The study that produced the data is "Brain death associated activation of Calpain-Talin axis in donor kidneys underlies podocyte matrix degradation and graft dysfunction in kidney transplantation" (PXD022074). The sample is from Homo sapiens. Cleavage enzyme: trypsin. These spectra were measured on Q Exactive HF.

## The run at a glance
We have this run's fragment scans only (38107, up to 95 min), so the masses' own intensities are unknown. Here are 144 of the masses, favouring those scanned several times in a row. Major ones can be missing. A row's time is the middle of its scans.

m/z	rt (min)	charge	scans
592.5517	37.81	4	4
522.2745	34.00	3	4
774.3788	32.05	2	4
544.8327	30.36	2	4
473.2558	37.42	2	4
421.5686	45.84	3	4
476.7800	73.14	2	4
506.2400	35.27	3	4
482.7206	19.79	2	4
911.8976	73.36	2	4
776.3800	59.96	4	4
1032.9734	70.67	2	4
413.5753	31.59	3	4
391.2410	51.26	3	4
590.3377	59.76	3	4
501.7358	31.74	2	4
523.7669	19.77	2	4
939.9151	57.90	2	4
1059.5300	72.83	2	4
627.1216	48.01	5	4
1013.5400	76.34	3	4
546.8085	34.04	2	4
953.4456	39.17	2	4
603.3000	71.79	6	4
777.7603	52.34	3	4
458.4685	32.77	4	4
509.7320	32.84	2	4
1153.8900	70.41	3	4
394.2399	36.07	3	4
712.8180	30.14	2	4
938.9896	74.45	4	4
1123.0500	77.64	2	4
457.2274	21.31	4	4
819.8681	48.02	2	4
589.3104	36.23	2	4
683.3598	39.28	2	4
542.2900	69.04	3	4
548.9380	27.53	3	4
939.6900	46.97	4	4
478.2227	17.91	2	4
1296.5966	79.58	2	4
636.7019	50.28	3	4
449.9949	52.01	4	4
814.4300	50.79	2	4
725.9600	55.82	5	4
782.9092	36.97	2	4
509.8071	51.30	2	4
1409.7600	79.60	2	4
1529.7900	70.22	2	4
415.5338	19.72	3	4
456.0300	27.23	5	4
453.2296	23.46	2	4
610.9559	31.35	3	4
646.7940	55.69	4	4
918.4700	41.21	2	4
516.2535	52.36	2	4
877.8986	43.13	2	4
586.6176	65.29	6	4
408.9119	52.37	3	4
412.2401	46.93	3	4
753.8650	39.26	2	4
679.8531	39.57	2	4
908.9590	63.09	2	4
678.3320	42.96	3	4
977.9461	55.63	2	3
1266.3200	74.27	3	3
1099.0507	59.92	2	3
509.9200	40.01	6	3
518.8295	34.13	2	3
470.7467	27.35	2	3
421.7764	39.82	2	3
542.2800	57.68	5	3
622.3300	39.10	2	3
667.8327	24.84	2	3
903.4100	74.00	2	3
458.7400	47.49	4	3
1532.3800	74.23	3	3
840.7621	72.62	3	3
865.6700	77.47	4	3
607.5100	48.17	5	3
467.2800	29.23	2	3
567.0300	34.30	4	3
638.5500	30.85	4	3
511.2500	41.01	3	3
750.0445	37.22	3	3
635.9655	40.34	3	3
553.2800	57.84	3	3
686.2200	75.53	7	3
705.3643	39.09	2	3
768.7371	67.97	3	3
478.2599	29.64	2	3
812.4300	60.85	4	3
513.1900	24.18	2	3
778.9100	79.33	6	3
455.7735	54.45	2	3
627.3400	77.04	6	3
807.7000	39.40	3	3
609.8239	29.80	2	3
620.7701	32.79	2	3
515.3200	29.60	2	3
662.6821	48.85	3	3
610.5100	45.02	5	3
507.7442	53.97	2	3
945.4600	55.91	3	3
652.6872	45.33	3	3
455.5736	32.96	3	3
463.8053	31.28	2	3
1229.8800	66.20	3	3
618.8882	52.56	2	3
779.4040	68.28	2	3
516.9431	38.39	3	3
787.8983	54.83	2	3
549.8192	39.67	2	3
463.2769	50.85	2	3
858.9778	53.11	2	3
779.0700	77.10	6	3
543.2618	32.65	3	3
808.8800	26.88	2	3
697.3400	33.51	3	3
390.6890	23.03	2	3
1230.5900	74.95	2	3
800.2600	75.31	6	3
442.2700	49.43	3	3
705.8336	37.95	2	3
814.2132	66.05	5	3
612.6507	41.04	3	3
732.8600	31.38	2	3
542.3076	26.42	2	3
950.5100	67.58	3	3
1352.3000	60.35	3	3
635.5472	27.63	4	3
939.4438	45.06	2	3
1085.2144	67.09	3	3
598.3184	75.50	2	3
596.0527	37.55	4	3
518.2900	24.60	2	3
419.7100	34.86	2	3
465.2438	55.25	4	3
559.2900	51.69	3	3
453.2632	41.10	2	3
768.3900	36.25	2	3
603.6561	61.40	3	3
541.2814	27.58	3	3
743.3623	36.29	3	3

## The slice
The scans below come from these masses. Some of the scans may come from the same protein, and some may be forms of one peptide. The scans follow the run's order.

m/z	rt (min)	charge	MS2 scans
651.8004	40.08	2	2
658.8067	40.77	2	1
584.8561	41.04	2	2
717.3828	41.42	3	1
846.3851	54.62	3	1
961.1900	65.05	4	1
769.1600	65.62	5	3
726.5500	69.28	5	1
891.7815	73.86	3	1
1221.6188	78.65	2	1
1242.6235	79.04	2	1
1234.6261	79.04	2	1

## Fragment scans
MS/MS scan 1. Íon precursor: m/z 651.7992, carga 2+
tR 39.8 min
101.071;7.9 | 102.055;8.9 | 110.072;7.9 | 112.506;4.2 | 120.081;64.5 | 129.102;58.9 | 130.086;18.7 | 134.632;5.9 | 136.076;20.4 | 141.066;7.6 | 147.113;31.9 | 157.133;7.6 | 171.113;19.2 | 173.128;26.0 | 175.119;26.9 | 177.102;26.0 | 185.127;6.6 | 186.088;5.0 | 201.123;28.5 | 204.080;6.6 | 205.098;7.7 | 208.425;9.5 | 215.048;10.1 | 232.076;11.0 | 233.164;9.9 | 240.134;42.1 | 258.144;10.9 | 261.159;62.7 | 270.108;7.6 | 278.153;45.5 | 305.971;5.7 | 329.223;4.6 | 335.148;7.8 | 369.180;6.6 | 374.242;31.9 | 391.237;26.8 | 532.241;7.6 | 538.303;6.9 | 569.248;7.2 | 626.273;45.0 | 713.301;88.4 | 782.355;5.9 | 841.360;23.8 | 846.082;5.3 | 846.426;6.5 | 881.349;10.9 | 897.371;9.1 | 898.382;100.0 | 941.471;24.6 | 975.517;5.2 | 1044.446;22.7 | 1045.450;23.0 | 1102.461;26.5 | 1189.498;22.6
Proposed peptide: LSGFGQSGSFC(cam)R, very high
From: Alpha-methylacyl-CoA racemase (AMACR, Q9UHK6)
Marked peaks: 101.07 -> imm(Q), 120.08 -> imm(F), 173.13 -> a2, 175.12 -> y1, 177.10 -> internal-GF-CO, 186.09 -> internal-GQ, 201.12 -> b2, 205.10 -> internal-GF, 240.13 -> b3-H2O, 258.14 -> b3, 335.15 -> y2, 569.25 -> y4, 626.27 -> y5, 713.30 -> y6, 841.36 -> y7, 881.35 -> y8-NH3, 898.38 -> y8, 1045.45 -> y9, 1102.46 -> y10, 1189.50 -> y11

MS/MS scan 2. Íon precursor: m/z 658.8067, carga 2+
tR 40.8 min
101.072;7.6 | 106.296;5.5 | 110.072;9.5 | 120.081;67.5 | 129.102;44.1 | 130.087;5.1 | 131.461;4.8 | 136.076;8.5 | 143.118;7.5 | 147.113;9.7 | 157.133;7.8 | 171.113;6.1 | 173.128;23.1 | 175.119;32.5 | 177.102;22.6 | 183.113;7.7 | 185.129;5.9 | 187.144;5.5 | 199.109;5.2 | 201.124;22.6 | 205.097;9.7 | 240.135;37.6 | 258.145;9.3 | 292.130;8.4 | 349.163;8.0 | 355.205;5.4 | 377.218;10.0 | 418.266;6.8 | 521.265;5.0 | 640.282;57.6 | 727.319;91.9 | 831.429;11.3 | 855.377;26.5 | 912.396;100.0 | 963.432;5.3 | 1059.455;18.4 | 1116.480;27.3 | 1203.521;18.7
Relative to scan 1, this peptide measures about 14.01 Da heavier. The peaks in common include scan 1's b2, b3 and y1. Shifted by that mass: scan 1's y2 to 349.16, y5 to 640.28, y6 to 727.32, y7 to 855.38, y8 to 912.40.
Proposed peptide: LSGFGQSGSFC(pam)R, high
From: Alpha-methylacyl-CoA racemase (AMACR, Q9UHK6)
Marked peaks: 101.07 -> imm(Q), 120.08 -> imm(F), 173.13 -> a2, 175.12 -> y1, 177.10 -> internal-GF-CO, 183.11 -> b2-H2O, 201.12 -> b2, 205.10 -> internal-GF, 240.14 -> b3-H2O, 258.15 -> b3, 292.13 -> internal-SGF, 349.16 -> y2, 640.28 -> y5, 727.32 -> y6, 855.38 -> y7, 912.40 -> y8, 1059.46 -> y9, 1116.48 -> y10, 1203.52 -> y11

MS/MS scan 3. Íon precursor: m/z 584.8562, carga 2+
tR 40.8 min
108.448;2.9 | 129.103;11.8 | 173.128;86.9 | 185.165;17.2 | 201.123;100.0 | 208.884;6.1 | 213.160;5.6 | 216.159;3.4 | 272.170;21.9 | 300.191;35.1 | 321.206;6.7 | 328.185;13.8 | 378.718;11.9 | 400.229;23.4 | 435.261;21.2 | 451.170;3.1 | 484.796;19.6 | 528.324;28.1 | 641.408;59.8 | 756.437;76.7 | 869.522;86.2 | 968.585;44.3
Proposed peptide: SLVLDLKQPR, very high
From: Alpha-methylacyl-CoA racemase (AMACR, Q9UHK6)
Marked peaks: 173.13 -> a2, 185.17 -> internal-LV-CO, 201.12 -> b2, 213.16 -> internal-LV, 272.17 -> y2, 300.19 -> b3, 321.21 -> y5++, 328.19 -> internal-VLD, 378.72 -> y6++, 400.23 -> y3, 435.26 -> y7++, 484.80 -> y8++, 528.32 -> y4, 641.41 -> y5, 756.44 -> y6, 869.52 -> y7, 968.59 -> y8

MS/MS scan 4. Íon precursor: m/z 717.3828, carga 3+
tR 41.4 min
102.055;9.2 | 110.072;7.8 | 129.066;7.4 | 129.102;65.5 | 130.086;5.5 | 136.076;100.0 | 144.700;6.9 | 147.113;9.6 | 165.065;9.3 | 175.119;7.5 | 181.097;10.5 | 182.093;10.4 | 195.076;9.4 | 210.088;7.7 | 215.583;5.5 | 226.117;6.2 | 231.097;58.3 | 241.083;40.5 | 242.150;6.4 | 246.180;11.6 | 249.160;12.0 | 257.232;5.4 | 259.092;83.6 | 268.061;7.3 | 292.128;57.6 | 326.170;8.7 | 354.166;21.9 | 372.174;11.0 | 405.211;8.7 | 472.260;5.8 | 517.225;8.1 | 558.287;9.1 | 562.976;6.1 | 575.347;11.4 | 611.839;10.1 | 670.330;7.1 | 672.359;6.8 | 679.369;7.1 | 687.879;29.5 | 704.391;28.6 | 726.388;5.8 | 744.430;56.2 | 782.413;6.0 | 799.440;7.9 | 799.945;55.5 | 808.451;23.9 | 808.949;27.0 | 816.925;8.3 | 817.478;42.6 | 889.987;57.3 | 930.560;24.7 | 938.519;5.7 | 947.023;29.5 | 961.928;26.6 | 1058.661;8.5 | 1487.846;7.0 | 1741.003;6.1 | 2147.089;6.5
Proposed peptide: EEIYQLNSDKIIESNKVK, very high
From: Alpha-methylacyl-CoA racemase (AMACR, Q9UHK6)
Marked peaks: 102.06 -> a1, 129.10 -> y1-H2O, 130.09 -> y1-NH3, 136.08 -> imm(Y), 147.11 -> y1, 231.10 -> a2, 241.08 -> b2-H2O, 242.15 -> internal-QL, 246.18 -> y2, 259.09 -> b2, 292.13 -> internal-YQ, 354.17 -> b3-H2O, 372.17 -> b3, 405.21 -> internal-IYQ, 517.23 -> b4-H2O, 575.35 -> y5, 679.37 -> y12-NH3++, 687.88 -> y12++, 704.39 -> y6, 744.43 -> y13++, 799.44 -> y14-H2O++, 799.95 -> y14-NH3++, 808.45 -> y14++, 808.95 -> y14++ M+1, 817.48 -> y7, 889.99 -> y15++, 930.56 -> y8, 1058.66 -> y9, 1487.85 -> y13

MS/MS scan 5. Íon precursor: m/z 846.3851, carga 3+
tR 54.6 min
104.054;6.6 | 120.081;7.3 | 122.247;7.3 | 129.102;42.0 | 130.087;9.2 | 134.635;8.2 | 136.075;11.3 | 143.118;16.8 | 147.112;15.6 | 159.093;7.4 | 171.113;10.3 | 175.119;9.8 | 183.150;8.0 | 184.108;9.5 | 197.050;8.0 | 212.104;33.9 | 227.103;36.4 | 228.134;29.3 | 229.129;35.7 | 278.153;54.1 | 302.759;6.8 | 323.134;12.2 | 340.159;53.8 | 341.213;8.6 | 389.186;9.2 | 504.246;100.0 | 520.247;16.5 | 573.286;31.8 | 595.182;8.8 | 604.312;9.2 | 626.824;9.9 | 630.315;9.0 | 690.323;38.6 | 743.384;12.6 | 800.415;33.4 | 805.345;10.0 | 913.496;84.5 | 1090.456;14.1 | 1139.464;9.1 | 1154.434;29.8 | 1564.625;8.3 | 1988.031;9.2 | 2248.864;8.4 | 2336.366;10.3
Proposed peptide: GLGLKSDELPNQMSM(ox)DDWPEMK, high
From: Alpha-methylacyl-CoA racemase (AMACR, Q9UHK6)
Marked peaks: 104.05 -> imm(M), 129.10 -> y1-H2O, 130.09 -> y1-NH3, 143.12 -> a2, 147.11 -> y1, 159.09 -> imm(W), 171.11 -> b2, 184.11 -> internal-PN-CO, 212.10 -> internal-PN, 227.10 -> internal-PE, 228.13 -> b3, 278.15 -> y2, 340.16 -> internal-PNQ, 341.21 -> b4, 389.19 -> y3-H2O, 504.25 -> y4, 626.82 -> b12++, 690.32 -> y5, 800.42 -> b8, 805.35 -> y6, 913.50 -> b9, 1090.46 -> y18-NH3++, 1154.43 -> y9

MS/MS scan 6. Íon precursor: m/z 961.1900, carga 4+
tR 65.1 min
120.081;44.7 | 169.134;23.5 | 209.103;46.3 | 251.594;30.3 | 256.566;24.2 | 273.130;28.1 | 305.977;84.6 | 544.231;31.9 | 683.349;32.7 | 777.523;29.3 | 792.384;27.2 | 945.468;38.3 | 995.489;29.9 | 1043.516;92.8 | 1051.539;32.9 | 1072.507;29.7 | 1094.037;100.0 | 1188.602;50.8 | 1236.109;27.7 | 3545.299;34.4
Proposed peptide: AEWC(cam)QIFDGTDAC(cam)VTPVLTFEEVVHHDHNKER as its M+2 isotope, low / AEWC(cam)Q(deam)IFDGTDAC(cam)VTPVLTFEEVVHHDHNKER as its M+1 isotope, very low
From: Alpha-methylacyl-CoA racemase (AMACR, Q9UHK6), if the peptide is right
Marked peaks for the leading candidate: 120.08 -> imm(F), 683.35 -> y5, 945.47 -> y15++, 1043.52 -> y17++, 1072.51 -> y8, 1094.04 -> y18++

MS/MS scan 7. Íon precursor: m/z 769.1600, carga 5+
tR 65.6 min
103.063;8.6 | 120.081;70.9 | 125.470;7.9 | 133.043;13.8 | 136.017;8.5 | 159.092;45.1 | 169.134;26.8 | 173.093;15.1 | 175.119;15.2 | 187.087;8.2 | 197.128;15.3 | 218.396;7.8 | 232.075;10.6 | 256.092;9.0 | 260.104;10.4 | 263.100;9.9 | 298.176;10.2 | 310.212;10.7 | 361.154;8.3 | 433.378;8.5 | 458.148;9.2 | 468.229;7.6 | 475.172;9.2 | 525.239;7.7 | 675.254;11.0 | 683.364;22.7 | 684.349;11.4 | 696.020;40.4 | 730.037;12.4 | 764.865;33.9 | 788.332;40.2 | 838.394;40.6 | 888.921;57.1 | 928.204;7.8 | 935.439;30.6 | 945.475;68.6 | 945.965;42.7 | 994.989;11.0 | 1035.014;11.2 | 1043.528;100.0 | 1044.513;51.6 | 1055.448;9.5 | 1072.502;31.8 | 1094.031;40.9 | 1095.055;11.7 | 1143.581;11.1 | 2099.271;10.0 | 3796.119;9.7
Proposed peptide: AEWC(cam)QIFDGTDAC(cam)VTPVLTFEEVVHHDHNKER as its M+2 isotope, high
From: Alpha-methylacyl-CoA racemase (AMACR, Q9UHK6)
Marked peaks: 120.08 -> imm(F), 133.04 -> imm(C(cam)), 159.09 -> imm(W), 169.13 -> internal-PV-CO, 173.09 -> a2, 175.12 -> y1, 197.13 -> internal-PV, 232.08 -> internal-AC(cam), 260.10 -> internal-C(cam)V, 263.10 -> internal-FD, 298.18 -> internal-VTP, 310.21 -> internal-PVL, 361.15 -> internal-C(cam)VT, 468.23 -> y7++, 475.17 -> internal-WC(cam)Q, 675.25 -> b5, 683.36 -> y5, 696.02 -> y17+++, 764.87 -> y12++, 788.33 -> b6, 838.39 -> y13++, 888.92 -> y14++, 935.44 -> y7, 945.48 -> y15++, 994.99 -> y16++, 1035.01 -> y17-NH3++, 1043.53 -> y17++, 1072.50 -> y8, 1094.03 -> y18++, 1143.58 -> y19++

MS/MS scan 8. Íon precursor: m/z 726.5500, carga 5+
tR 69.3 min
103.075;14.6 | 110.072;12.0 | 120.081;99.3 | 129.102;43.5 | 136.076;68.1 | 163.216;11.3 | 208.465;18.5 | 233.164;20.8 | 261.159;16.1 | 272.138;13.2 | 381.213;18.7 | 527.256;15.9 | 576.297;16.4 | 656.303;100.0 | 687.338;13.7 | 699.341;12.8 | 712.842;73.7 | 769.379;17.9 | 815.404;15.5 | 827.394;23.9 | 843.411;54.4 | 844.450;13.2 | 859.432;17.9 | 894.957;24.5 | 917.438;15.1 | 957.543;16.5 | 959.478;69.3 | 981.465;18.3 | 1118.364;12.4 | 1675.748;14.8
Proposed peptide: RDPFIGEHTEEILEEFGFSREEIYQLNSDK as its M+1 isotope, high
From: Alpha-methylacyl-CoA racemase (AMACR, Q9UHK6)
Marked peaks: 110.07 -> imm(H), 120.08 -> imm(F), 129.10 -> y1-H2O, 136.08 -> imm(Y), 233.16 -> internal-FI-CO, 261.16 -> internal-FI, 272.14 -> b2, 527.26 -> b9++, 576.30 -> y5, 656.30 -> b11++, 687.34 -> y6-NH3, 712.84 -> b12++, 769.38 -> b13++, 815.40 -> b7, 843.41 -> y14++, 981.47 -> y16++

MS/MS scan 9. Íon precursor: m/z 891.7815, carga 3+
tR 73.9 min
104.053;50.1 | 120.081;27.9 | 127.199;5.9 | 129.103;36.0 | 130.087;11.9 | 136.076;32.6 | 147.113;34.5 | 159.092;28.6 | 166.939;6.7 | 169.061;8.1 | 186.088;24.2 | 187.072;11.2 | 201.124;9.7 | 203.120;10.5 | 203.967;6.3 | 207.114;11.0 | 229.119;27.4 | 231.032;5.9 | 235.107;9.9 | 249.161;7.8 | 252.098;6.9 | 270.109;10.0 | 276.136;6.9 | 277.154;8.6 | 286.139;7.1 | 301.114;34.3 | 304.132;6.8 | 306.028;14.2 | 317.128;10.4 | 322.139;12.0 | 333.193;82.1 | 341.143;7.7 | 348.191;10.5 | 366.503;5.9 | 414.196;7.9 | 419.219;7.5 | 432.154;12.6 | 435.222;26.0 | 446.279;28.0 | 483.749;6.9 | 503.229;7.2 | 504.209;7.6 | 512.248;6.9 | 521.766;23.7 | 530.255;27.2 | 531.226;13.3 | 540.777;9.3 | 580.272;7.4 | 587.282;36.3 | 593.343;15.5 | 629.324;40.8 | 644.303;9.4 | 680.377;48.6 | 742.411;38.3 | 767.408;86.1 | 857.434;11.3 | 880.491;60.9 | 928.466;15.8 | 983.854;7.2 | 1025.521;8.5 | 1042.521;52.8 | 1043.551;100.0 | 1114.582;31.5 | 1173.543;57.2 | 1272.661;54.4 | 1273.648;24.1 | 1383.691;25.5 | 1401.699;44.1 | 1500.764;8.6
Proposed peptide: TGK(cm)GQVIDANMVEGTAYLSSFLWK, moderate
From: Alpha-methylacyl-CoA racemase (AMACR, Q9UHK6), if the peptide is right
Marked peaks: 104.05 -> imm(M), 120.08 -> imm(F), 129.10 -> y1-H2O, 130.09 -> y1-NH3, 136.08 -> imm(Y), 147.11 -> y1, 159.09 -> imm(W), 186.09 -> internal-GQ, 187.07 -> internal-DA, 201.12 -> internal-LS, 207.11 -> internal-AY-CO, 229.12 -> internal-ID, 235.11 -> internal-AY, 249.16 -> internal-YL-CO, 277.15 -> internal-YL, 286.14 -> internal-VEG, 301.11 -> internal-DAN, 317.13 -> internal-ANM, 322.14 -> internal-SSF, 333.19 -> y2, 348.19 -> internal-AYL, 414.20 -> internal-IDAN, 432.15 -> internal-DANM, 435.22 -> internal-AYLS, 446.28 -> y3, 512.25 -> b5-H2O, 521.77 -> b10++, 530.26 -> b5, 587.28 -> b11++, 593.34 -> y4, 629.32 -> b6, 680.38 -> y5, 742.41 -> b7, 767.41 -> y6, 857.43 -> b8, 880.49 -> y7, 928.47 -> b9, 1042.52 -> b10, 1043.55 -> y8, 1114.58 -> y9, 1173.54 -> b11, 1272.66 -> y11, 1383.69 -> y12-H2O, 1401.70 -> y12, 1500.76 -> y13

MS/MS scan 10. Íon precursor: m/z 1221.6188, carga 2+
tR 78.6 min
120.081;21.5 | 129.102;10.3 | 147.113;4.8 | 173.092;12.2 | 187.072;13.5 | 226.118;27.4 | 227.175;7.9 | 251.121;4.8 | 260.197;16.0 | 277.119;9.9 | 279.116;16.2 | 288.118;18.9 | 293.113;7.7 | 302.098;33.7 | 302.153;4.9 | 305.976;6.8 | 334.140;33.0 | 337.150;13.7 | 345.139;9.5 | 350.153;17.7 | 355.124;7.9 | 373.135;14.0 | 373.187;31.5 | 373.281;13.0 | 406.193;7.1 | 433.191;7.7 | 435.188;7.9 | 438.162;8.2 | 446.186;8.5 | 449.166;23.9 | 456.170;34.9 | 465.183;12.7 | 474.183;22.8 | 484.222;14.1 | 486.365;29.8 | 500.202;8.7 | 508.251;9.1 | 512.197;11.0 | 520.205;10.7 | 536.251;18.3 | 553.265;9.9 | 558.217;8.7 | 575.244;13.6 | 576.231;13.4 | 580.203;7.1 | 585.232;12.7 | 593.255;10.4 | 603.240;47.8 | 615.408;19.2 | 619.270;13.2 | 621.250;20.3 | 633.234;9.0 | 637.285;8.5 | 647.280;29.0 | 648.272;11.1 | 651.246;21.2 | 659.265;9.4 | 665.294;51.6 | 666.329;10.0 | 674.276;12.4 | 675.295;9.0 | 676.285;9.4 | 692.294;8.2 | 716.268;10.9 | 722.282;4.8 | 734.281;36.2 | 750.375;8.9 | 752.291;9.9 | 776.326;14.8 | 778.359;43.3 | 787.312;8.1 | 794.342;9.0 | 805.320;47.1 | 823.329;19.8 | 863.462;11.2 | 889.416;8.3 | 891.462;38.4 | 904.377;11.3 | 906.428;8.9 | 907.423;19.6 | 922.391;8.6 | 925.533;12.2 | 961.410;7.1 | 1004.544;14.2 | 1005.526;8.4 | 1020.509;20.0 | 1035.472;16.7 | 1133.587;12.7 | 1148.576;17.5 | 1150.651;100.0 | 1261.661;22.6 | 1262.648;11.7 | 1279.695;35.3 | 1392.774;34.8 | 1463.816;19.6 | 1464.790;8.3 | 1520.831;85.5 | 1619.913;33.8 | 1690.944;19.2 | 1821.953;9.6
Proposed peptide: TADGEFMAVGAIEPQFYELLIK, very high
From: Alpha-methylacyl-CoA racemase (AMACR, Q9UHK6)
Marked peaks: 120.08 -> imm(F), 129.10 -> y1-H2O, 147.11 -> y1, 173.09 -> b2, 187.07 -> internal-AD, 226.12 -> internal-PQ, 227.18 -> internal-LL, 251.12 -> internal-FM-CO, 260.20 -> y2, 277.12 -> internal-EF, 279.12 -> internal-FM, 288.12 -> b3, 293.11 -> internal-YE, 302.10 -> internal-DGE, 302.15 -> internal-MAV, 334.14 -> internal-GEF, 345.14 -> b4, 350.15 -> internal-FMA, 373.14 -> internal-ADGE, 373.19 -> internal-PQF, 373.28 -> y3, 446.19 -> a5, 449.17 -> internal-DGEF, 456.17 -> b5-H2O, 465.18 -> internal-GEFM, 474.18 -> b5, 486.37 -> y4, 536.25 -> internal-PQFY, 553.27 -> internal-FYEL, 593.26 -> a6, 603.24 -> b6-H2O, 615.41 -> y5, 621.25 -> b6, 665.29 -> internal-PQFYE, 734.28 -> b7-H2O, 752.29 -> b7, 805.32 -> b8-H2O, 823.33 -> b8, 922.39 -> b9, 925.53 -> y7, 961.41 -> b10-H2O, 1150.65 -> y9, 1279.70 -> y10, 1392.77 -> y11, 1463.82 -> y12, 1520.83 -> y13, 1619.91 -> y14, 1690.94 -> y15

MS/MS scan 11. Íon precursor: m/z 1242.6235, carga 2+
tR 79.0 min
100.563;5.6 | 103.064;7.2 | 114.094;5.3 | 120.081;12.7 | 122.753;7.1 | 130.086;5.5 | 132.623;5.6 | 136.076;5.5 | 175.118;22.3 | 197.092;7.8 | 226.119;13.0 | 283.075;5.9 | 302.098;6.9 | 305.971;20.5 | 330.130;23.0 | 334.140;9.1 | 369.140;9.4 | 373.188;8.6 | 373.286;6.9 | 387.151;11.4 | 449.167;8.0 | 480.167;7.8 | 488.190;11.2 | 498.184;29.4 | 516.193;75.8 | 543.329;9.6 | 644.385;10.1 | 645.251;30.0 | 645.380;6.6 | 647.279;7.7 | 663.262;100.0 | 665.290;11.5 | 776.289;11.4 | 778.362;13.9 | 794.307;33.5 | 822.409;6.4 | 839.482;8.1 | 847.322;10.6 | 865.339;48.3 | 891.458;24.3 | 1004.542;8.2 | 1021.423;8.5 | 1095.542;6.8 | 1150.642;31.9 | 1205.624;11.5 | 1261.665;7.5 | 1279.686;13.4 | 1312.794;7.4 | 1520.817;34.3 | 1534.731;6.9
Compared with scan 10, the neutral mass is about 42.01 Da heavier. Recurring here: that scan's y3, y9, y10 and y13. Shifted by that mass: that scan's b3 to 330.13, b4 to 387.15, b5 to 516.19, b6 to 663.26, b7 to 794.31.
Proposed peptide: (ac)-TADGEFMAVGAIEPQFYELLIK, high
From: Alpha-methylacyl-CoA racemase (AMACR, Q9UHK6)
Marked peaks: 120.08 -> imm(F), 130.09 -> y1-NH3, 136.08 -> imm(Y), 197.09 -> b2-H2O, 226.12 -> internal-PQ, 302.10 -> internal-DGE, 330.13 -> b3, 334.14 -> internal-GEF, 369.14 -> b4-H2O, 373.19 -> internal-PQF, 373.29 -> y3, 387.15 -> b4, 449.17 -> internal-DGEF, 498.18 -> b5-H2O, 516.19 -> b5, 645.25 -> b6-H2O, 663.26 -> b6, 665.29 -> internal-PQFYE, 776.29 -> b7-H2O, 794.31 -> b7, 847.32 -> b8-H2O, 865.34 -> b8, 1021.42 -> b10, 1150.64 -> y9, 1261.67 -> y10-H2O, 1279.69 -> y10, 1520.82 -> y13

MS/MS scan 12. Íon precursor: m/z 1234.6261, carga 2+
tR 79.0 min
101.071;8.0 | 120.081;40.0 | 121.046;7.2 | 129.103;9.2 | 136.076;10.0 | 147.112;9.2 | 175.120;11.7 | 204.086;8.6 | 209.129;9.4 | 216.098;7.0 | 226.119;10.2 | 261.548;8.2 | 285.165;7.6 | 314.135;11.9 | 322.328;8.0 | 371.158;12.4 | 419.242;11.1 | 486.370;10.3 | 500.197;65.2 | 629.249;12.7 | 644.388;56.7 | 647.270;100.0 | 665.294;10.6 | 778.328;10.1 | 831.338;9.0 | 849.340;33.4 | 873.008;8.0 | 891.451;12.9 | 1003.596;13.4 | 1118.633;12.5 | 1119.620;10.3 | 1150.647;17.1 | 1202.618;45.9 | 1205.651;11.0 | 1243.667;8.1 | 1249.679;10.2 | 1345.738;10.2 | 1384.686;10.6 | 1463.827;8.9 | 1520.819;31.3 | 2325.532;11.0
Proposed peptide: (+26)-TADGEFMAVGAIEPQFYELLIK, low
From: Alpha-methylacyl-CoA racemase (AMACR, Q9UHK6), if the peptide is right
Marked peaks: 101.07 -> imm(Q), 120.08 -> imm(F), 129.10 -> y1-H2O, 136.08 -> imm(Y), 147.11 -> y1, 226.12 -> internal-PQ, 314.14 -> b3, 371.16 -> b4, 486.37 -> y4, 500.20 -> b5, 629.25 -> b6-H2O, 647.27 -> b6, 665.29 -> internal-PQFYE, 831.34 -> b8-H2O, 849.34 -> b8, 1150.65 -> y9, 1463.83 -> y12, 1520.82 -> y13

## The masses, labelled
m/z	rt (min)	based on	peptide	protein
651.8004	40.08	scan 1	LSGFGQSGSFC(cam)R	AMACR
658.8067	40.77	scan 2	LSGFGQSGSFC(pam)R	AMACR
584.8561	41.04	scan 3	SLVLDLKQPR	AMACR
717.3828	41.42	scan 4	EEIYQLNSDKIIESNKVK	AMACR
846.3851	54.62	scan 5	GLGLKSDELPNQMSM(ox)DDWPEMK	AMACR
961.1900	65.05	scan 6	AEWC(cam)QIFDGTDAC(cam)VTPVLTFEEVVHHDHNKER as its M+2 isotope (only a guess)	AMACR, if the peptide is right
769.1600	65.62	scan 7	AEWC(cam)QIFDGTDAC(cam)VTPVLTFEEVVHHDHNKER as its M+2 isotope	AMACR
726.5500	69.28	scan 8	RDPFIGEHTEEILEEFGFSREEIYQLNSDK as its M+1 isotope	AMACR
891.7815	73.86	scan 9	TGK(cm)GQVIDANMVEGTAYLSSFLWK (uncertain)	AMACR, if the peptide is right
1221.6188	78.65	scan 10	TADGEFMAVGAIEPQFYELLIK	AMACR
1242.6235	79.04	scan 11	(ac)-TADGEFMAVGAIEPQFYELLIK	AMACR
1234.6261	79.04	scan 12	(+26)-TADGEFMAVGAIEPQFYELLIK (only a guess)	AMACR, if the peptide is right

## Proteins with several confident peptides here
- Scans 1, 2, 3, 4, 5, 7, 8, 10 and 11: 7 peptides of Alpha-methylacyl-CoA racemase (AMACR, Q9UHK6). These scans cover residues 52-61, 107-118, 225-268, 281-312 and 342-379 of its 382 residues. Scans 6, 9 and 12 may belong here too.